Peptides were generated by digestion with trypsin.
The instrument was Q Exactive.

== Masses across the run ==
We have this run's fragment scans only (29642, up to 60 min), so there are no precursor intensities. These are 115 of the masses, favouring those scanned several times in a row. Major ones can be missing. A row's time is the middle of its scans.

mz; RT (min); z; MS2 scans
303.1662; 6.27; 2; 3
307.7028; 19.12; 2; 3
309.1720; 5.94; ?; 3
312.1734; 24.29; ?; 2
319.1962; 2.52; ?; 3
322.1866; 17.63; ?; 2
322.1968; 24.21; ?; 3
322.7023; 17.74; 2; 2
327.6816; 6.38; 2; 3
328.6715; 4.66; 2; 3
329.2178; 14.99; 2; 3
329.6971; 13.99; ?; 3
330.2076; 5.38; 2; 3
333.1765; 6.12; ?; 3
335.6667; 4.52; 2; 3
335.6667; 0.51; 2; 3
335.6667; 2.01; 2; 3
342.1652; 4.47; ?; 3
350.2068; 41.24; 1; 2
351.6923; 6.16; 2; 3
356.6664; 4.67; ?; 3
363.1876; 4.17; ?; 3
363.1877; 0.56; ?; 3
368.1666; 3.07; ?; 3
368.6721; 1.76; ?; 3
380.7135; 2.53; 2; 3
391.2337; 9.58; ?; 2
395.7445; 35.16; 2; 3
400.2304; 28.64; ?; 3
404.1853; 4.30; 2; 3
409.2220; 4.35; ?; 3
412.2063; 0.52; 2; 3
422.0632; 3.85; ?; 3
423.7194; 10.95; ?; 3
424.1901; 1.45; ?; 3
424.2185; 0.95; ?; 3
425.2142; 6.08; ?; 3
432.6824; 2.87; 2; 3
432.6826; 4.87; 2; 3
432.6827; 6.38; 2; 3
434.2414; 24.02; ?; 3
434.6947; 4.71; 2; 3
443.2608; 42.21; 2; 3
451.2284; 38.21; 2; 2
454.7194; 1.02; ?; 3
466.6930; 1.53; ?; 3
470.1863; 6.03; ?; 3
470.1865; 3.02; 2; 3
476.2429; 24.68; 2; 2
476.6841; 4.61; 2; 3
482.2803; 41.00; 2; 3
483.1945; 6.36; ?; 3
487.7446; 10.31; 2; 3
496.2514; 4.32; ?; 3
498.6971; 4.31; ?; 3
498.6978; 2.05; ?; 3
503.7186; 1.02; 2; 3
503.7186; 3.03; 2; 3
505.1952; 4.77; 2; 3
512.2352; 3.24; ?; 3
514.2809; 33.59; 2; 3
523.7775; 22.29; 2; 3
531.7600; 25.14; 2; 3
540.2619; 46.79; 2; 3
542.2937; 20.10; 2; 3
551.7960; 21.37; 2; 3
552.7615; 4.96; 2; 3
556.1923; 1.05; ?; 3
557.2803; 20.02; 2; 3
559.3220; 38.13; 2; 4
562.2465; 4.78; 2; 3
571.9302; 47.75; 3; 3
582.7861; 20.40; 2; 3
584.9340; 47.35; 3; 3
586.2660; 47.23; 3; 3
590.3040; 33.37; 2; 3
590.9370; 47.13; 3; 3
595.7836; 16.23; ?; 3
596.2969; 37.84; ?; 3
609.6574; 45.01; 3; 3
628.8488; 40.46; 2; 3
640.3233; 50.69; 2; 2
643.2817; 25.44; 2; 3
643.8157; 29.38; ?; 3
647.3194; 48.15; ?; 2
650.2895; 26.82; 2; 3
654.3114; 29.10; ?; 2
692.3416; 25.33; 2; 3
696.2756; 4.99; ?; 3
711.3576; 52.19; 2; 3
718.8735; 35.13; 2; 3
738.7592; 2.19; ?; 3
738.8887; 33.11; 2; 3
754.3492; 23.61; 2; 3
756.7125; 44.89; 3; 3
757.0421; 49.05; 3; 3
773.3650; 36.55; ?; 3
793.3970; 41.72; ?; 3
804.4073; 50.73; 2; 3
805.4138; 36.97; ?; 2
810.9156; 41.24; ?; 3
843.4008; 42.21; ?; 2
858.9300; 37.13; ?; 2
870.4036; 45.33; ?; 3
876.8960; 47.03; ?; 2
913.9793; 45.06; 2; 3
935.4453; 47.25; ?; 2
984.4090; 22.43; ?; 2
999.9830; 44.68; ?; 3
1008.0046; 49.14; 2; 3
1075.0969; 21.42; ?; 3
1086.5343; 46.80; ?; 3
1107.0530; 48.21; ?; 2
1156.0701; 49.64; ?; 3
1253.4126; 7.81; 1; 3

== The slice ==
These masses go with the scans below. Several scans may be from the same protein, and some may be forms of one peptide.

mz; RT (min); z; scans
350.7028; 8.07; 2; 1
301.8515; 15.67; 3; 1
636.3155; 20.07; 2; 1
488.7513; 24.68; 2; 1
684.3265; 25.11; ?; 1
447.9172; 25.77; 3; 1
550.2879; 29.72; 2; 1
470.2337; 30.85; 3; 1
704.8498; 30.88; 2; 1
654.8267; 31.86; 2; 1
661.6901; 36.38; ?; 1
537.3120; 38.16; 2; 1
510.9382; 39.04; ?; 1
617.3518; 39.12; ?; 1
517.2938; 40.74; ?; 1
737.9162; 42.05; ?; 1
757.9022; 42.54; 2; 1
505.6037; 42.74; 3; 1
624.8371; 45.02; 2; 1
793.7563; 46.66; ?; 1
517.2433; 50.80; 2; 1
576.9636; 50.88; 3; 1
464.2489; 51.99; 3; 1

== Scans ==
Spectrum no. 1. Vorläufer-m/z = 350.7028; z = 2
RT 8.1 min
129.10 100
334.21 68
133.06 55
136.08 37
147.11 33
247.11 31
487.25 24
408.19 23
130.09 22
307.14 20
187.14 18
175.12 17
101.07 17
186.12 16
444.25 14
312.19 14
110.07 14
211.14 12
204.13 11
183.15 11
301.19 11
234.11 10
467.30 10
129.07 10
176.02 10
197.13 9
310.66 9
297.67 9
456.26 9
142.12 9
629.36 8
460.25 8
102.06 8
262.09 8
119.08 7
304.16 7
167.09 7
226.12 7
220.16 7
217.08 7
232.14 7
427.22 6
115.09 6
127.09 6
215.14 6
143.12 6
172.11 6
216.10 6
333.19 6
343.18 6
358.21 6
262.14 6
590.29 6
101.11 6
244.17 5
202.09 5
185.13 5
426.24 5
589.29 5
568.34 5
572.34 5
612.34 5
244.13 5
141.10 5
Labelled peaks: 133.06 -> y1 +N, 234.11 -> y2 +T, 444.25 -> y4 +PL, 572.34 -> y5 +K, 629.36 -> y6 +G, 129.07 -> b2 +AG, 467.30 -> b5 +KPL, 568.34 -> b6 +T, 216.10 -> y2-H2O, 217.08 -> y2-NH3, 426.24 -> y4-H2O, 427.22 -> y4-NH3, 612.34 -> y6-NH3, 101.07 -> a2, 101.11 -> immonium K
ID: AGKPLTN
Estimated probability: 0.95

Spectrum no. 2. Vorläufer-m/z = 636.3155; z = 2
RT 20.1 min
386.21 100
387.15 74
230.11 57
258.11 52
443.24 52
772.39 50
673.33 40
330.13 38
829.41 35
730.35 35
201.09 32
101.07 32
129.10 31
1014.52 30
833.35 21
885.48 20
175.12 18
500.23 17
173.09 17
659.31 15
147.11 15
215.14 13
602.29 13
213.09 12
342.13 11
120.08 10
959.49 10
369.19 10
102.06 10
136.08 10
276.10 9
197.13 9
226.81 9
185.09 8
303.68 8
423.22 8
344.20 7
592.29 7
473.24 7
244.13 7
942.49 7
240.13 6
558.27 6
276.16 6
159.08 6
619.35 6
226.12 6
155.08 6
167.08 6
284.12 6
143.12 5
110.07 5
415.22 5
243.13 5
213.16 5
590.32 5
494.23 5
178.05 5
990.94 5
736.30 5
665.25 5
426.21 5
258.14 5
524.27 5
Labelled peaks: 175.12 -> y1 +R, 386.21 -> y3 +PN, 602.29 -> y5 +TD, 673.33 -> y6 +A, 772.39 -> y7 +V, 885.48 -> y8 +I, 1014.52 -> y9 +E, 258.11 -> b2 +(cam)-AE, 387.15 -> b3 +E, 500.23 -> b4 +I, 369.19 -> y3-NH3, 101.07 -> a1, 230.11 -> a2, 155.08 -> int AT-H2O, 173.09 -> int AT, 185.09 -> int DP-CO, 213.09 -> int DP, 213.16 -> int IV, 215.14 -> int EI-CO, 243.13 -> int EI, 102.06 -> immonium E
ID: (cam)-AEEIVATDPNR
Estimated probability: 0.65
Could also be: AE(cam)EIVATDPNR 0.05
Too few site-determining ions to place the modification firmly.

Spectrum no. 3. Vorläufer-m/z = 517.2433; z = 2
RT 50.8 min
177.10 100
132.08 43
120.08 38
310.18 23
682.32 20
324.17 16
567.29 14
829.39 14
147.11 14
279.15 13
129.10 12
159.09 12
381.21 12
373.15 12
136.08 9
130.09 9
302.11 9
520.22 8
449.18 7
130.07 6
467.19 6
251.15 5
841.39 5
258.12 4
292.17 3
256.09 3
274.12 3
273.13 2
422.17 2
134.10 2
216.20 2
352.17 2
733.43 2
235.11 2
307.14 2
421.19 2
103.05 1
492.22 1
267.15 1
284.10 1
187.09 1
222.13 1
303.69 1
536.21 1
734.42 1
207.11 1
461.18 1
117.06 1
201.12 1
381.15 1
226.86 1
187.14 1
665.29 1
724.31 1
Labelled peaks: 147.11 -> y1 +K, 310.18 -> y2 +Y, 381.21 -> y3 +A, 567.29 -> y4 +W, 682.32 -> y5 +D, 829.39 -> y6 +F, 352.17 -> b2 +(cam)-FF, 467.19 -> b3 +D, 724.31 -> b5 +WA, 129.10 -> y1-H2O, 130.09 -> y1-NH3, 292.17 -> y2-H2O, 665.29 -> y5-NH3, 449.18 -> b3-H2O, 177.10 -> a1, 324.17 -> a2, 207.11 -> int AY-CO, 235.11 -> int AY, 258.12 -> int WA, 274.12 -> int DW-CO, 302.11 -> int DW, 373.15 -> int DWA, 421.19 -> int WAY, 520.22 -> int FDWA, 120.08 -> immonium F, 136.08 -> immonium Y, 159.09 -> immonium W
ID: (cam)-FFDWAYK
Estimated probability: 0.85

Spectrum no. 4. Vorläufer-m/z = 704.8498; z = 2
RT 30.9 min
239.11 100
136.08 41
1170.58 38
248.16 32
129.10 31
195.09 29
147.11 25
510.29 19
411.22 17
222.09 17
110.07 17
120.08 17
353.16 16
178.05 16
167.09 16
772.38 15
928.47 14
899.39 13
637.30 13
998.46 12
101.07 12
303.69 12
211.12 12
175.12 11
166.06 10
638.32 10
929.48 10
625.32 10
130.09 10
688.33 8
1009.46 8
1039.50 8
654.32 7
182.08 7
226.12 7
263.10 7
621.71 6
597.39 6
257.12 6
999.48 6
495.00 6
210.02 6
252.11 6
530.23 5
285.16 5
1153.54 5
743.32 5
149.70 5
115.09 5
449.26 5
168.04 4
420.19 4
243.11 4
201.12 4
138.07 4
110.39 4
Labelled peaks: 147.11 -> y1 +K, 248.16 -> y2 +T, 411.22 -> y3 +Y, 510.29 -> y4 +V, 625.32 -> y5 +D, 772.38 -> y6 +F, 928.47 -> y8 +GV, 1170.58 -> y10 +NQ, 654.32 -> y11++ +H, 239.11 -> b2 +TH, 353.16 -> b3 +N, 637.30 -> b6 +QGV, 899.39 -> b8 +FD, 998.46 -> b9 +V, 129.10 -> y1-H2O, 130.09 -> y1-NH3, 1039.50 -> y9-NH3, 1153.54 -> y10-NH3, 211.12 -> a2, 243.11 -> int NQ, 252.11 -> int HN, 263.10 -> int FD, 285.16 -> int QGV, 101.07 -> immonium Q, 110.07 -> immonium H, 120.08 -> immonium F, 136.08 -> immonium Y
ID: THNQGVFDVYTK
Estimated probability: 0.99

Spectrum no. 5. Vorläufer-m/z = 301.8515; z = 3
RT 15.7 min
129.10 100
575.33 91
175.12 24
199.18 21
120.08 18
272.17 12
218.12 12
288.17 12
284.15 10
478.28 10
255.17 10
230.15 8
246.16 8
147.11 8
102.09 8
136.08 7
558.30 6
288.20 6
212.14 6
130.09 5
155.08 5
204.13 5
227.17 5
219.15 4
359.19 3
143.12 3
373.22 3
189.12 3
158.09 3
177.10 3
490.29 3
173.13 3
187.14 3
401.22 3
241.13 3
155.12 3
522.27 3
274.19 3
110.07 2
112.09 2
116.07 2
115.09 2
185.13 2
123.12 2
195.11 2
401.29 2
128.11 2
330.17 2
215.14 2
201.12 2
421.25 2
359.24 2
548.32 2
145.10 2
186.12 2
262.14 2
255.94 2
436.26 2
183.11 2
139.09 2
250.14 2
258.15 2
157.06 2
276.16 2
Labelled peaks: 175.12 -> y1 +R, 274.19 -> y2 +V, 421.25 -> y3 +F, 478.28 -> y4 +G, 575.33 -> y5 +P, 288.17 -> y5++, 201.12 -> b2 +VT, 158.09 -> y1-NH3, 558.30 -> y5-NH3, 183.11 -> b2-H2O, 173.13 -> a2, 401.22 -> int PGFV, 112.09 -> immonium R-NH3, 120.08 -> immonium F
ID: VTKPGFVR
Estimated probability: 0.99

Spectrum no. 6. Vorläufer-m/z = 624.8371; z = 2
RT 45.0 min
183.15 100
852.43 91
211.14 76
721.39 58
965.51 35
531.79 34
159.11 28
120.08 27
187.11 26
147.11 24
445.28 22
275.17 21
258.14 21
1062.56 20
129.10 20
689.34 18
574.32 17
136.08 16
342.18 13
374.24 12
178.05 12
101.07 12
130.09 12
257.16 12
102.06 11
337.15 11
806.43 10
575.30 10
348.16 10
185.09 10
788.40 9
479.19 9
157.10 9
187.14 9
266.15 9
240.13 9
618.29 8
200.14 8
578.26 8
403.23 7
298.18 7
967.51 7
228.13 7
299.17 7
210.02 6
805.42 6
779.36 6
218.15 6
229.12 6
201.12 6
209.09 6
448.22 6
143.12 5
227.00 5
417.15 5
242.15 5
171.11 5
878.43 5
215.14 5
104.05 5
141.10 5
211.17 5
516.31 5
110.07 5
Labelled peaks: 147.11 -> y1 +K, 275.17 -> y2 +Q, 374.24 -> y3 +V, 445.28 -> y4 +A, 574.32 -> y5 +E, 721.39 -> y6 +F, 852.43 -> y7 +M, 965.51 -> y8 +L, 1062.56 -> y9 +P, 531.79 -> y9++, 575.30 -> y10++ +S, 187.11 -> b2 +VS, 129.10 -> y1-H2O, 130.09 -> y1-NH3, 257.16 -> y2-H2O, 258.14 -> y2-NH3, 266.15 -> b3-H2O, 159.11 -> a2, 143.12 -> int AV-CO, 157.10 -> int SP-CO, 171.11 -> int AV, 183.15 -> int PL-CO, 185.09 -> int SP, 200.14 -> int VQ-CO, 211.14 -> int PL, 228.13 -> int VQ, 298.18 -> int SPL, 299.17 -> int AVQ, 342.18 -> int PLM, 348.16 -> int FEA, 479.19 -> int MFEA, 618.29 -> int PLMFE, 689.34 -> int PLMFEA, 101.07 -> immonium Q, 102.06 -> immonium E, 104.05 -> immonium M, 120.08 -> immonium F
ID: VSPLMFEAVQK
Estimated probability: 0.99

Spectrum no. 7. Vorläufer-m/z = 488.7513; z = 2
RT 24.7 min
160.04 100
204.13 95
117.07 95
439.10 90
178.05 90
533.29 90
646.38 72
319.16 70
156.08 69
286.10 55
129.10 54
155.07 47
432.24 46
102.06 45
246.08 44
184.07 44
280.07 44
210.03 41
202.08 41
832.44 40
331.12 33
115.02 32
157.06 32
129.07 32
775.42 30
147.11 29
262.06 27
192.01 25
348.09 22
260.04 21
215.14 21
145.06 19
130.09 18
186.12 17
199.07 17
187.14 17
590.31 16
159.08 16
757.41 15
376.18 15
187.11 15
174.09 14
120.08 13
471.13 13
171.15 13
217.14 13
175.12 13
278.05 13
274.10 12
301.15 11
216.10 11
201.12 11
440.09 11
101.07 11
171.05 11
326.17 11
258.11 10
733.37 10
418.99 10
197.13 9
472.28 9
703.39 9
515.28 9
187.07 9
Labelled peaks: 147.11 -> y1 +K, 204.13 -> y2 +G, 319.16 -> y3 +D, 432.24 -> y4 +L, 533.29 -> y5 +T, 646.38 -> y6 +L, 775.42 -> y7 +E, 832.44 -> y8 +G, 145.06 -> b1 +(cam)-S, 202.08 -> b2 +G, 331.12 -> b3 +E, 129.10 -> y1-H2O, 130.09 -> y1-NH3, 186.12 -> y2-H2O, 187.11 -> y2-NH3, 301.15 -> y3-H2O, 515.28 -> y5-H2O, 757.41 -> y7-H2O, 184.07 -> b2-H2O, 117.07 -> a1, 174.09 -> a2, 102.06 -> immonium E
ID: (cam)-SGELTLDGK
Estimated probability: 0.90

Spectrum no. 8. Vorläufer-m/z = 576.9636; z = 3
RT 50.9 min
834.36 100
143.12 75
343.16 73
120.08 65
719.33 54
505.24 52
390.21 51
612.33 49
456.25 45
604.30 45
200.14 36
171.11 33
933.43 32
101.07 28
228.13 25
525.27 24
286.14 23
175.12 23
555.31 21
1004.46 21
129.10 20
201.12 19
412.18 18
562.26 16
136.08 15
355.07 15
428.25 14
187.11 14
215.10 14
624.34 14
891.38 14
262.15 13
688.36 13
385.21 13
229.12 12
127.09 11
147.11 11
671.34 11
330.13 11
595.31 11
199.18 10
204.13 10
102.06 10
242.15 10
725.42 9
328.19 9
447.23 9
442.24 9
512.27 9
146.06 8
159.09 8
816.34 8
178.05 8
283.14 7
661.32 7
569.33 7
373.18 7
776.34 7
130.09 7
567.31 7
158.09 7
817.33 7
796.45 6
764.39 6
Labelled peaks: 175.12 -> y1 +R, 262.15 -> y2 +S, 390.21 -> y3 +Q, 505.24 -> y4 +D, 604.30 -> y5 +V, 719.33 -> y6 +D, 834.36 -> y7 +D, 933.43 -> y8 +V, 1004.46 -> y9 +A, 228.13 -> b2 +(cam)-AV, 343.16 -> b3 +D, 456.25 -> b4 +I, 555.31 -> b5 +V, 612.33 -> b6 +G, 725.42 -> b7 +I, 796.45 -> b8 +A, 158.09 -> y1-NH3, 373.18 -> y3-NH3, 816.34 -> y7-H2O, 817.33 -> y7-NH3, 101.07 -> a1, 200.14 -> a2, 428.25 -> a4, 143.12 -> int GI-CO, 171.11 -> int GI, 187.11 -> int VD-CO, 201.12 -> int DI-CO, 215.10 -> int VD, 229.12 -> int DI, 242.15 -> int GIA, 286.14 -> int AVD, 328.19 -> int VDI, 330.13 -> int VDD, 385.21 -> int DIVG
ID: (cam)-AVDIVGIAVDDVDQSR
Estimated probability: 0.65
Could also be: AVD(cam)IVGIAVDDVDQSR 0.05
Too few site-determining ions to place the modification firmly.

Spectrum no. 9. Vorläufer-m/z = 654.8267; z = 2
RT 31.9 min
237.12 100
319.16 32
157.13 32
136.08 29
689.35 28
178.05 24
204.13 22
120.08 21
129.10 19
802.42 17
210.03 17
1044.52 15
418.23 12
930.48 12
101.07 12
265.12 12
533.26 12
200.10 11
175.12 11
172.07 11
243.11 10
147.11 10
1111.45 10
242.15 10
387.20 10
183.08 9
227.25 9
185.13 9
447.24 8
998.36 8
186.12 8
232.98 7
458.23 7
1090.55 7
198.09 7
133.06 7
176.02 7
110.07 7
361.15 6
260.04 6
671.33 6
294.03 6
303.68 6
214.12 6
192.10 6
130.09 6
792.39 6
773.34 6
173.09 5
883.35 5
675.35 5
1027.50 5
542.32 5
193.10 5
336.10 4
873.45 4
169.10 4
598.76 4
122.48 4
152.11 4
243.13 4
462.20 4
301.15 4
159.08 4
Labelled peaks: 147.11 -> y1 +K, 204.13 -> y2 +G, 319.16 -> y3 +N(deam), 418.23 -> y4 +V, 533.26 -> y5 +D, 689.35 -> y7 +GV, 802.42 -> y8 +L, 873.45 -> y9 +A, 930.48 -> y10 +G, 1044.52 -> y11 +N, 265.12 -> b2 +TY, 129.10 -> y1-H2O, 130.09 -> y1-NH3, 186.12 -> y2-H2O, 301.15 -> y3-H2O, 671.33 -> y7-H2O, 1027.50 -> y11-NH3, 361.15 -> b3-H2O, 237.12 -> a2, 157.13 -> int AL-CO, 172.07 -> int NG, 185.13 -> int AL, 242.15 -> int GAL, 243.11 -> int NGA, 136.08 -> immonium Y
ID: TYNGALGVDVN(deam)GK
Estimated probability: 0.99

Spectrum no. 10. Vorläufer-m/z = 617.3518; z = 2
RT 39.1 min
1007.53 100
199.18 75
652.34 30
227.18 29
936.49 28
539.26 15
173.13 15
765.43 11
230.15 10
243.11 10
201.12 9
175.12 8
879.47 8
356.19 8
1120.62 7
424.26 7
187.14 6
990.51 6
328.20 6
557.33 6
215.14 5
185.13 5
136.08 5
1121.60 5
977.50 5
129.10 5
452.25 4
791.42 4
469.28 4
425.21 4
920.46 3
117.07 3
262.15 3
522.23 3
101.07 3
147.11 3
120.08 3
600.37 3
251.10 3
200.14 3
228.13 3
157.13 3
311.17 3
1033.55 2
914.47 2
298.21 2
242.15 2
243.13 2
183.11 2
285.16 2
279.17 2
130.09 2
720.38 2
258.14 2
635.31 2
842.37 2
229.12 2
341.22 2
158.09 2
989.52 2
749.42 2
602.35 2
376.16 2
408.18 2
Labelled peaks: 175.12 -> y1 +R, 262.15 -> y2 +S, 425.21 -> y3 +Y, 539.26 -> y4 +N, 652.34 -> y5 +I, 765.43 -> y6 +I, 879.47 -> y7 +N, 936.49 -> y8 +G, 1007.53 -> y9 +A, 1120.62 -> y10 +I, 227.18 -> b2 +II, 298.21 -> b3 +A, 469.28 -> b5 +GN, 158.09 -> y1-NH3, 408.18 -> y3-NH3, 522.23 -> y4-NH3, 635.31 -> y5-NH3, 989.52 -> y9-H2O, 990.51 -> y9-NH3, 452.25 -> b5-NH3, 199.18 -> a2, 157.13 -> int IA-CO, 185.13 -> int IA, 200.14 -> int NI-CO, 228.13 -> int NI, 242.15 -> int IAG, 243.11 -> int AGN, 251.10 -> int YS, 285.16 -> int GNI, 341.22 -> int NII, 356.19 -> int IAGN, 136.08 -> immonium Y
ID: IIAGNIINYSR
Estimated probability: 0.99

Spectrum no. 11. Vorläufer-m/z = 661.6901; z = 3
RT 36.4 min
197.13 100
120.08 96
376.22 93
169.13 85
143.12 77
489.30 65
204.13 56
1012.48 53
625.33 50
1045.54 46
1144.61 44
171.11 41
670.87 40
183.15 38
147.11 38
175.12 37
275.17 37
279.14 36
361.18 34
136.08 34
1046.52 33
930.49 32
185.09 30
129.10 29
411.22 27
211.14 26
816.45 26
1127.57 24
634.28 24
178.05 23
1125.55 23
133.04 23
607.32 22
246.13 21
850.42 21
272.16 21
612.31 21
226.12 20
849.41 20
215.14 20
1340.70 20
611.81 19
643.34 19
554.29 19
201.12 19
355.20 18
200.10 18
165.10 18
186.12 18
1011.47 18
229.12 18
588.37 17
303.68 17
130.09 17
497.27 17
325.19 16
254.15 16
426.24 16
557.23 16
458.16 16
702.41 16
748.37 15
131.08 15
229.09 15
Labelled peaks: 147.11 -> y1 +K, 204.13 -> y2 +G, 275.17 -> y3 +A, 376.22 -> y4 +T, 489.30 -> y5 +I, 588.37 -> y6 +V, 702.41 -> y7 +N, 816.45 -> y8 +N, 930.49 -> y9 +N, 1045.54 -> y10 +D, 1144.61 -> y11 +V, 1340.70 -> y13 +PV, 670.87 -> y13++, 171.11 -> b2 +GL, 272.16 -> b3 +T, 643.34 -> b8, 129.10 -> y1-H2O, 130.09 -> y1-NH3, 186.12 -> y2-H2O, 1127.57 -> y11-NH3, 254.15 -> b3-H2O, 355.20 -> b4-H2O, 426.24 -> b5-H2O, 497.27 -> b6-H2O, 554.29 -> b7-H2O, 625.33 -> b8-H2O, 143.12 -> a2, 169.13 -> int PV-CO, 197.13 -> int PV, 200.10 -> int AAG, 215.14 -> int LT, 226.12 -> int GAP, 229.09 -> int NN, 325.19 -> int GAPV, 411.22 -> int PVVD, 458.16 -> int DNNN
ID: GLTTAAGAPVVDNNNVITAGK
Estimated probability: 0.99

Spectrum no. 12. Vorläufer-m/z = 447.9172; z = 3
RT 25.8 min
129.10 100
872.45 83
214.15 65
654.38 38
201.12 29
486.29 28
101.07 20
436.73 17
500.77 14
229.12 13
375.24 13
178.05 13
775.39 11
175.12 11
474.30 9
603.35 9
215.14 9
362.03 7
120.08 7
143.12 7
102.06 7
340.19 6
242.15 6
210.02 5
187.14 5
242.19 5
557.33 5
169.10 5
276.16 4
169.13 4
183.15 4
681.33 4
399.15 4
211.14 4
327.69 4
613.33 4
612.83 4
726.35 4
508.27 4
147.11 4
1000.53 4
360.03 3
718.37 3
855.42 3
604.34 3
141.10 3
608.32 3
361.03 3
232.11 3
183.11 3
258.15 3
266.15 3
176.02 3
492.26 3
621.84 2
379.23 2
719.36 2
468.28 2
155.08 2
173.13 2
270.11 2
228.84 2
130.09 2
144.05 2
Labelled peaks: 175.12 -> y1 +R, 375.24 -> y3 +TV, 474.30 -> y4 +V, 603.35 -> y5 +E, 718.37 -> y6 +D, 775.39 -> y7 +G, 872.45 -> y8 +P, 436.73 -> y8++, 500.77 -> y9++ +K, 621.84 -> y11++ +EI, 229.12 -> b2 +VE, 855.42 -> y8-NH3, 492.26 -> y9-NH3++, 612.83 -> y11-H2O++, 201.12 -> a2, 270.11 -> int PGD, 399.15 -> int PGDE, 468.28 -> int EIKP, 102.06 -> immonium E, 613.33 -> y11-H2O++ isotope
ID: VEIKPGDEVTVR
Estimated probability: 0.99

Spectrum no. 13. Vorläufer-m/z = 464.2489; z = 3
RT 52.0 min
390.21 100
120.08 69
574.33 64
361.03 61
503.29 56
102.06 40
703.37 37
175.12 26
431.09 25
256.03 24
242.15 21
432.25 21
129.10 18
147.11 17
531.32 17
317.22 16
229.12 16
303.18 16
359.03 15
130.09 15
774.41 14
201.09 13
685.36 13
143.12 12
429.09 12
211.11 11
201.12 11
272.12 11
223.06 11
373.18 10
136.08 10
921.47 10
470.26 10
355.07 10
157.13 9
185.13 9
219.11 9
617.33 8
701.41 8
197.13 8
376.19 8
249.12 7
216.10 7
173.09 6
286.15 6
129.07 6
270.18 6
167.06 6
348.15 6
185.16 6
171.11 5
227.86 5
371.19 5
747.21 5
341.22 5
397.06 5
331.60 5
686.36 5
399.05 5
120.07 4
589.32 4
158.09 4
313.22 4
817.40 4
Labelled peaks: 175.12 -> y1 +R, 303.18 -> y2 +Q, 390.21 -> y3 +S, 503.29 -> y4 +L, 574.33 -> y5 +A, 703.37 -> y6 +E, 774.41 -> y7 +A, 921.47 -> y8 +F, 129.07 -> b2 +AG, 242.15 -> b3 +I, 341.22 -> b4 +V, 470.26 -> b5 +E, 617.33 -> b6 +F, 817.40 -> b8 +AE, 158.09 -> y1-NH3, 286.15 -> y2-NH3, 373.18 -> y3-NH3, 685.36 -> y6-H2O, 313.22 -> a4, 143.12 -> int GI-CO, 157.13 -> int AL-CO, 171.11 -> int GI, 173.09 -> int AE-CO, 185.13 -> int AL, 201.09 -> int AE, 201.12 -> int LS, 216.10 -> int SQ, 219.11 -> int FA, 229.12 -> int VE, 270.18 -> int GIV, 272.12 -> int AEA, 376.19 -> int VEF, 102.06 -> immonium E, 120.08 -> immonium F
ID: AGIVEFAEALSQR
Estimated probability: 0.99

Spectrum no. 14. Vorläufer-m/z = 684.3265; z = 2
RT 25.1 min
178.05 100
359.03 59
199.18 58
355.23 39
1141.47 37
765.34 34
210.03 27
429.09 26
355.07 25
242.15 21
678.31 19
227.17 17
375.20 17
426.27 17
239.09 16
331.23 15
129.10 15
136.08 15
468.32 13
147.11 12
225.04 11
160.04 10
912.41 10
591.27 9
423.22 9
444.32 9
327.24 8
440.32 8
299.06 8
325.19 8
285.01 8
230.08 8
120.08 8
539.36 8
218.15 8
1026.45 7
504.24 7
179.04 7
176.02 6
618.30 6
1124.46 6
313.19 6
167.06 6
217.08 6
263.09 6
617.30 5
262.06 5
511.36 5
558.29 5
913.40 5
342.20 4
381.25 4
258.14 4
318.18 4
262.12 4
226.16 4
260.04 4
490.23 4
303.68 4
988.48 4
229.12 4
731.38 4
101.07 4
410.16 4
Labelled peaks: 147.11 -> y1 +K, 318.18 -> y3 +GN, 375.20 -> y4 +G, 504.24 -> y5 +E, 591.27 -> y6 +S, 678.31 -> y7 +S, 765.34 -> y8 +S, 912.41 -> y9 +F, 1026.45 -> y10 +N, 1141.47 -> y11 +D, 227.17 -> b2 +II, 342.20 -> b3 +D, 129.10 -> y1-H2O, 1124.46 -> y11-NH3, 199.18 -> a2, 120.08 -> immonium F
ID: IIDNFSSSEGGNK
Estimated probability: 0.99

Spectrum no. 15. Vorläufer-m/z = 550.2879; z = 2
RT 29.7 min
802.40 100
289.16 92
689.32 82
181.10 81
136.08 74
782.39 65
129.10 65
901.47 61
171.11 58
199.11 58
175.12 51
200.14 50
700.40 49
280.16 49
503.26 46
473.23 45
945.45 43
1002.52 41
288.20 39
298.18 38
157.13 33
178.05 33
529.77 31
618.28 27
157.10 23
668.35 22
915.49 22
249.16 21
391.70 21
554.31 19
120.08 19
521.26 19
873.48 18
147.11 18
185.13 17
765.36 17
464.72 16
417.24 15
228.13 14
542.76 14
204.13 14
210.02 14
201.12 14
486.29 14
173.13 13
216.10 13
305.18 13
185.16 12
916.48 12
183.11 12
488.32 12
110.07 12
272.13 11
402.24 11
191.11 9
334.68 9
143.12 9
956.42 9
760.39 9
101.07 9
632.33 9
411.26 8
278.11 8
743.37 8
Labelled peaks: 175.12 -> y1 +R, 289.16 -> y2 +N, 503.26 -> y4 +VD, 618.28 -> y5 +D, 689.32 -> y6 +A, 802.40 -> y7 +L, 901.47 -> y8 +V, 1002.52 -> y9 +T, 199.11 -> b2 +PT, 298.18 -> b3 +V, 411.26 -> b4 +L, 272.13 -> y2-NH3, 181.10 -> b2-H2O, 280.16 -> b3-H2O, 171.11 -> a2, 157.13 -> int LA-CO, 173.13 -> int TV-CO, 183.11 -> int TV-H2O, 185.13 -> int LA, 201.12 -> int TV
ID: PTVLADVDNR
Estimated probability: 0.90

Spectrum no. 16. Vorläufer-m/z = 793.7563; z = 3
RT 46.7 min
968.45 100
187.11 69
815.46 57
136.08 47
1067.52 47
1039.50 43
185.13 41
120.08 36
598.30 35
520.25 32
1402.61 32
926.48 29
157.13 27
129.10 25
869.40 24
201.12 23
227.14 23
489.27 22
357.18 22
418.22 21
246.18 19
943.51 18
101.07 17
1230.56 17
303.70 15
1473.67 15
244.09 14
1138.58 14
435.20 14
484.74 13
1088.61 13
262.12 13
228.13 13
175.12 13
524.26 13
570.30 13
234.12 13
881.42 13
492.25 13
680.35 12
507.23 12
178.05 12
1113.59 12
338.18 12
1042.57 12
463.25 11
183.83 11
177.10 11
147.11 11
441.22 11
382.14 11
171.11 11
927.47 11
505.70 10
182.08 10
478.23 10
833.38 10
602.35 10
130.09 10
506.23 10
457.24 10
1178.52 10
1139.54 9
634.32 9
Labelled peaks: 147.11 -> y1 +K, 246.18 -> y2 +V, 418.22 -> y4 +GD, 489.27 -> y5 +A, 602.35 -> y6 +L, 815.46 -> y9 +GGV, 943.51 -> y10 +Q, 1042.57 -> y11 +V, 457.24 -> b4, 869.40 -> b8, 435.20 -> b8++, 968.45 -> b9 +V, 484.74 -> b9++, 1039.50 -> b10 +A, 520.25 -> b10++, 1138.58 -> b11 +V, 598.30 -> b12++ +G, 129.10 -> y1-H2O, 130.09 -> y1-NH3, 926.48 -> y10-NH3, 463.25 -> y10-H2O++, 228.13 -> int AVG, 244.09 -> int AGD, 357.18 -> int LAGD, 101.07 -> immonium Q
ID: KDVNPDEAVAVGAAVQGGVLAGDVK
Estimated probability: 0.99

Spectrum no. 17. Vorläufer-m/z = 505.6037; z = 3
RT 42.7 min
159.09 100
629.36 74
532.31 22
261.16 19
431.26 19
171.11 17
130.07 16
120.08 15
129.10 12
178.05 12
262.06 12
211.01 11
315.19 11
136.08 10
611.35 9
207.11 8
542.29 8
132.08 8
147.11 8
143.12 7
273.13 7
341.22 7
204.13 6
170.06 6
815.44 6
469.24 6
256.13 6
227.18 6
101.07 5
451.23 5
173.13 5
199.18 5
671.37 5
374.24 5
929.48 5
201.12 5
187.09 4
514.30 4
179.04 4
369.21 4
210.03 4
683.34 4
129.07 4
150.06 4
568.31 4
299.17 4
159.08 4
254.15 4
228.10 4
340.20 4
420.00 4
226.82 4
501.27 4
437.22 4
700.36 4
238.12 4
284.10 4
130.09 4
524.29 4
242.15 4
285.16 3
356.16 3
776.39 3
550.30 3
Labelled peaks: 147.11 -> y1 +K, 204.13 -> y2 +G, 261.16 -> y3 +G, 374.24 -> y4 +L, 431.26 -> y5 +G, 532.31 -> y6 +T, 629.36 -> y7 +P, 315.19 -> y7++, 815.44 -> y8 +W, 929.48 -> y9 +N, 171.11 -> b2 +IG, 242.15 -> b3 +A, 299.17 -> b4 +G, 700.36 -> b8, 129.10 -> y1-H2O, 130.09 -> y1-NH3, 514.30 -> y6-H2O, 611.35 -> y7-H2O, 469.24 -> b6-H2O, 568.31 -> b7-H2O, 683.34 -> b8-NH3, 143.12 -> a2, 101.07 -> int GA-CO, 129.07 -> int GA, 159.08 -> int TG, 173.13 -> int TV-CO, 201.12 -> int TV, 238.12 -> int PTG-H2O, 256.13 -> int PTG, 285.16 -> int GLGG, 369.21 -> int PTGL, 159.09 -> immonium W
ID: IGAGSTVNWPTGLGGK
Estimated probability: 0.99

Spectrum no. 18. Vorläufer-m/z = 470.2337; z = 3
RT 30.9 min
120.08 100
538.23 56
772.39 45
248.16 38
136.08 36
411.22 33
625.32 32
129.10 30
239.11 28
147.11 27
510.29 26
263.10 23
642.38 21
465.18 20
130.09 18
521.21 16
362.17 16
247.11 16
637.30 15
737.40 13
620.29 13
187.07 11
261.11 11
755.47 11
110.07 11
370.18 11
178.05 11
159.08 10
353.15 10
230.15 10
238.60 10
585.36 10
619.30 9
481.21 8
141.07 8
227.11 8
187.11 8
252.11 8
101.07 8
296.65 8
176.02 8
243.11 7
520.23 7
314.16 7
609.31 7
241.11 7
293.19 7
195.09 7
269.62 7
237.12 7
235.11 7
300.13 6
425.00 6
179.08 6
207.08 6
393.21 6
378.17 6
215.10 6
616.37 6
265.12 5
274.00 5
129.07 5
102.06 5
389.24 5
Same neutral mass as scan 4, in a different charge state and at about the same time. Recurring here: that scan's b3, b6, y1, y2, y3, y4, y5 and y6.
Labelled peaks: 147.11 -> y1 +K, 248.16 -> y2 +T, 411.22 -> y3 +Y, 510.29 -> y4 +V, 625.32 -> y5 +D, 772.39 -> y6 +F, 239.11 -> b2 +TH, 353.15 -> b3 +N, 481.21 -> b4 +Q, 241.11 -> b4++, 538.23 -> b5 +G, 269.62 -> b5++, 637.30 -> b6 +V, 129.10 -> y1-H2O, 130.09 -> y1-NH3, 230.15 -> y2-H2O, 393.21 -> y3-H2O, 520.23 -> b5-H2O, 521.21 -> b5-NH3, 261.11 -> b5-NH3++, 619.30 -> b6-H2O, 609.31 -> a6, 187.11 -> int DV-CO, 215.10 -> int DV, 235.11 -> int FD-CO, 237.12 -> int YT-CO, 243.11 -> int NQ, 252.11 -> int HN, 263.10 -> int FD, 265.12 -> int YT, 300.13 -> int NQG, 362.17 -> int VFD, 378.17 -> int DVY, 101.07 -> immonium Q, 110.07 -> immonium H, 120.08 -> immonium F, 136.08 -> immonium Y
ID: THNQGVFDVYTK
Estimated probability: 0.99

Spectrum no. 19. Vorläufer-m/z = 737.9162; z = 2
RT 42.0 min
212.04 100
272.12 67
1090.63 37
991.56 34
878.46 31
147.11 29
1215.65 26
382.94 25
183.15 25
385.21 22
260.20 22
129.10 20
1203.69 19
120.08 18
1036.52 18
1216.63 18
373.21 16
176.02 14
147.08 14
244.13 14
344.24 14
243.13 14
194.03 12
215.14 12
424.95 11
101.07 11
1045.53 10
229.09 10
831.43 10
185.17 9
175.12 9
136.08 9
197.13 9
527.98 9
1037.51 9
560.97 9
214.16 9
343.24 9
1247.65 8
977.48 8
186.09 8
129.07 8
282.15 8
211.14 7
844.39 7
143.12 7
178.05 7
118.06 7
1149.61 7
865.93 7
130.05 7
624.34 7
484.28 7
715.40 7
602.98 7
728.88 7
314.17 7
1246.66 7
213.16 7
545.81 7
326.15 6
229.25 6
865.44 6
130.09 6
Labelled peaks: 147.11 -> y1 +K, 260.20 -> y2 +L, 715.40 -> y6, 878.46 -> y7 +Y, 991.56 -> y8 +L, 1090.63 -> y9 +V, 545.81 -> y9++, 1203.69 -> y10 +I, 272.12 -> b3 +DGV, 385.21 -> b4 +I, 484.28 -> b5 +V, 1215.65 -> b11, 129.10 -> y1-H2O, 130.09 -> y1-NH3, 244.13 -> a3, 136.08 -> immonium Y
ID: DGVIVLYRPSDLK
Estimated probability: 0.99

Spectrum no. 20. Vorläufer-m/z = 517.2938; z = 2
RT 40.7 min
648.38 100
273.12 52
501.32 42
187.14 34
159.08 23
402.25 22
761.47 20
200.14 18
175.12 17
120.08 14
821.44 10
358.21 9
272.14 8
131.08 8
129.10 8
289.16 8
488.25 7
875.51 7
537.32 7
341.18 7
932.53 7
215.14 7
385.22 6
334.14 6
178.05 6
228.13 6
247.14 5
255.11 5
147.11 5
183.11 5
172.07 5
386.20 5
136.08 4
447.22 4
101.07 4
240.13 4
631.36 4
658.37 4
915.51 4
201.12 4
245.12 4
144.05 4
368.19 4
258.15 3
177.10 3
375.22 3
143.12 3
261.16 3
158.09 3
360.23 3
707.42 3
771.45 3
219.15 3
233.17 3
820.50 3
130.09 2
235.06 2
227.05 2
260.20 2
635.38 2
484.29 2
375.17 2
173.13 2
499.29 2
Labelled peaks: 175.12 -> y1 +R, 289.16 -> y2 +N, 402.25 -> y3 +L, 501.32 -> y4 +V, 648.38 -> y5 +F, 761.47 -> y6 +I, 875.51 -> y7 +N, 932.53 -> y8 +G, 159.08 -> b2 +TG, 273.12 -> b3 +N, 386.20 -> b4 +I, 158.09 -> y1-NH3, 272.14 -> y2-NH3, 385.22 -> y3-NH3, 484.29 -> y4-NH3, 631.36 -> y5-NH3, 915.51 -> y8-NH3, 255.11 -> b3-H2O, 368.19 -> b4-H2O, 131.08 -> a2, 245.12 -> a3, 358.21 -> a4, 172.07 -> int GN, 200.14 -> int NI-CO, 219.15 -> int FV-CO, 228.13 -> int NI, 233.17 -> int IF-CO, 247.14 -> int FV, 261.16 -> int IF, 360.23 -> int IFV, 120.08 -> immonium F
ID: TGNIFVLNR
Estimated probability: 0.99

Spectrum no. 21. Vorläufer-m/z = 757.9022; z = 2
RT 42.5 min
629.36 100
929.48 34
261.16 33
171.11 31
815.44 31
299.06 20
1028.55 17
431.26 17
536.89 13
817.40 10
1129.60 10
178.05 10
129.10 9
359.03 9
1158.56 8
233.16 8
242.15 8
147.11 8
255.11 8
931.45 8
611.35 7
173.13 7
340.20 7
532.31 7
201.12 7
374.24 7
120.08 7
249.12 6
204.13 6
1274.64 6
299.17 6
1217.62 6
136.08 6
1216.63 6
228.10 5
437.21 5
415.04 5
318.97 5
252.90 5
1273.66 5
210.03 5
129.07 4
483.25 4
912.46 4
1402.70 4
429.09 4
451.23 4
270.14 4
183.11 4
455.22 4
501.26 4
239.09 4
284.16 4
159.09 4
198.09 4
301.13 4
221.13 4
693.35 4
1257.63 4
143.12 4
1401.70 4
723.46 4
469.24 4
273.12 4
Same neutral mass as scan 17, in a different charge state and at about the same time. Shared peaks include that scan's y2, y3, y4, y5, y6, y7, y8 and y9.
Labelled peaks: 147.11 -> y1 +K, 204.13 -> y2 +G, 261.16 -> y3 +G, 374.24 -> y4 +L, 431.26 -> y5 +G, 532.31 -> y6 +T, 629.36 -> y7 +P, 815.44 -> y8 +W, 929.48 -> y9 +N, 1028.55 -> y10 +V, 1129.60 -> y11 +T, 1216.63 -> y12 +S, 1273.66 -> y13 +G, 1401.70 -> y15 +GA, 171.11 -> b2 +IG, 242.15 -> b3 +A, 299.17 -> b4 +G, 129.10 -> y1-H2O, 611.35 -> y7-H2O, 912.46 -> y9-NH3, 469.24 -> b6-H2O, 143.12 -> a2, 129.07 -> int GA, 173.13 -> int TV-CO, 183.11 -> int TV-H2O, 201.12 -> int TV, 273.12 -> int GAGS, 301.13 -> int NW, 483.25 -> int PTGLGG, 159.09 -> immonium W, 1217.62 -> y12 isotope, 1402.70 -> y15 isotope
ID: IGAGSTVNWPTGLGGK
Estimated probability: 0.99

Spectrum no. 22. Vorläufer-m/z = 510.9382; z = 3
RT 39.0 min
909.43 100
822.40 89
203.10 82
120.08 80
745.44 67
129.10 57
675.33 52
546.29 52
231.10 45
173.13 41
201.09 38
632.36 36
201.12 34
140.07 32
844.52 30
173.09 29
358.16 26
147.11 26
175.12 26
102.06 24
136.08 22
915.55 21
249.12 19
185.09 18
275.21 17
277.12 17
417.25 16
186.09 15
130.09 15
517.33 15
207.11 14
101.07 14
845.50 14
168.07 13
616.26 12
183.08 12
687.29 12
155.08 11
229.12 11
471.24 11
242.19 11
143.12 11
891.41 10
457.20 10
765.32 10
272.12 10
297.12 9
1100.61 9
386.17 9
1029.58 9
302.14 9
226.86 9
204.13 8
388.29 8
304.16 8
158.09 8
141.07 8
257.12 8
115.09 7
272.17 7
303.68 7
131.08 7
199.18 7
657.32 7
Labelled peaks: 147.11 -> y1 +K, 275.21 -> y2 +K, 388.29 -> y3 +L, 517.33 -> y4 +E, 632.36 -> y5 +D, 745.44 -> y6 +L, 844.52 -> y7 +V, 915.55 -> y8 +A, 1029.58 -> y9 +N, 231.10 -> b2 +TE, 302.14 -> b3 +A, 616.26 -> b6 +EAN, 687.29 -> b7 +A, 129.10 -> y1-H2O, 130.09 -> y1-NH3, 203.10 -> a2, 257.12 -> int ANA, 272.12 -> int AEA, 358.16 -> int LDE, 386.17 -> int AEAN, 471.24 -> int LDEL, 102.06 -> immonium E
ID: TEAEANAVLDELKK
Estimated probability: 0.99

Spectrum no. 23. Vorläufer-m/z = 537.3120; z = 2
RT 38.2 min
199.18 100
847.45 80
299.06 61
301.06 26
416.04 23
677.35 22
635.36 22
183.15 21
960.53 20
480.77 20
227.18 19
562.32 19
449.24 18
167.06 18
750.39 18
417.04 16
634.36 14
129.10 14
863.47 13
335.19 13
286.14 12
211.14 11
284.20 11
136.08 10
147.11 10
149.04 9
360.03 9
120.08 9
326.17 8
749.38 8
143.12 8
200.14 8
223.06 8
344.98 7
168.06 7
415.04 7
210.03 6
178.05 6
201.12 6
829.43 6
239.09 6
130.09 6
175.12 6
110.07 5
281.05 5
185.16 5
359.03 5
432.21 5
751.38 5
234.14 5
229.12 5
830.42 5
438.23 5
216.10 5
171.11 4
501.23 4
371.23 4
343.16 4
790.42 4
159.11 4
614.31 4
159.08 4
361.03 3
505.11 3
Labelled peaks: 147.11 -> y1 +K, 234.14 -> y2 +S, 335.19 -> y3 +T, 449.24 -> y4 +N, 562.32 -> y5 +I, 677.35 -> y6 +D, 790.42 -> y7 +I, 847.45 -> y8 +G, 960.53 -> y9 +I, 480.77 -> y9++, 227.18 -> b2 +II, 284.20 -> b3 +G, 129.10 -> y1-H2O, 130.09 -> y1-NH3, 432.21 -> y4-NH3, 829.43 -> y8-H2O, 830.42 -> y8-NH3, 199.18 -> a2, 143.12 -> int IG-CO, 171.11 -> int IG, 201.12 -> int ID-CO, 216.10 -> int NT, 229.12 -> int ID, 286.14 -> int GID, 343.16 -> int DIN
ID: IIGIDINTSK
Estimated probability: 0.99

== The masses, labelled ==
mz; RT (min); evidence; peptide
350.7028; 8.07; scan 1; AGKPLTN
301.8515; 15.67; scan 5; VTKPGFVR
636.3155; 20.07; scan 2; (cam)-AEEIVATDPNR (uncertain)
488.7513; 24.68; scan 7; (cam)-SGELTLDGK
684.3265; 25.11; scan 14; IIDNFSSSEGGNK
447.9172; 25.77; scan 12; VEIKPGDEVTVR
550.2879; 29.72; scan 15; PTVLADVDNR
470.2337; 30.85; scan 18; THNQGVFDVYTK
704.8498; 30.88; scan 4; THNQGVFDVYTK
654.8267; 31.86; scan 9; TYNGALGVDVN(deam)GK
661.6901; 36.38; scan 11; GLTTAAGAPVVDNNNVITAGK
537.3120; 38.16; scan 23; IIGIDINTSK
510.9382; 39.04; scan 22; TEAEANAVLDELKK
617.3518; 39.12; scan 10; IIAGNIINYSR
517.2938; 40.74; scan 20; TGNIFVLNR
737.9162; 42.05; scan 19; DGVIVLYRPSDLK
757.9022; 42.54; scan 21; IGAGSTVNWPTGLGGK
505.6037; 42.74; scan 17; IGAGSTVNWPTGLGGK
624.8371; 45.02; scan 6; VSPLMFEAVQK
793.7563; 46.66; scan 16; KDVNPDEAVAVGAAVQGGVLAGDVK
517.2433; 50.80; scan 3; (cam)-FFDWAYK
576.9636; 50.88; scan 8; (cam)-AVDIVGIAVDDVDQSR (uncertain)
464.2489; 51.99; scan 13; AGIVEFAEALSQR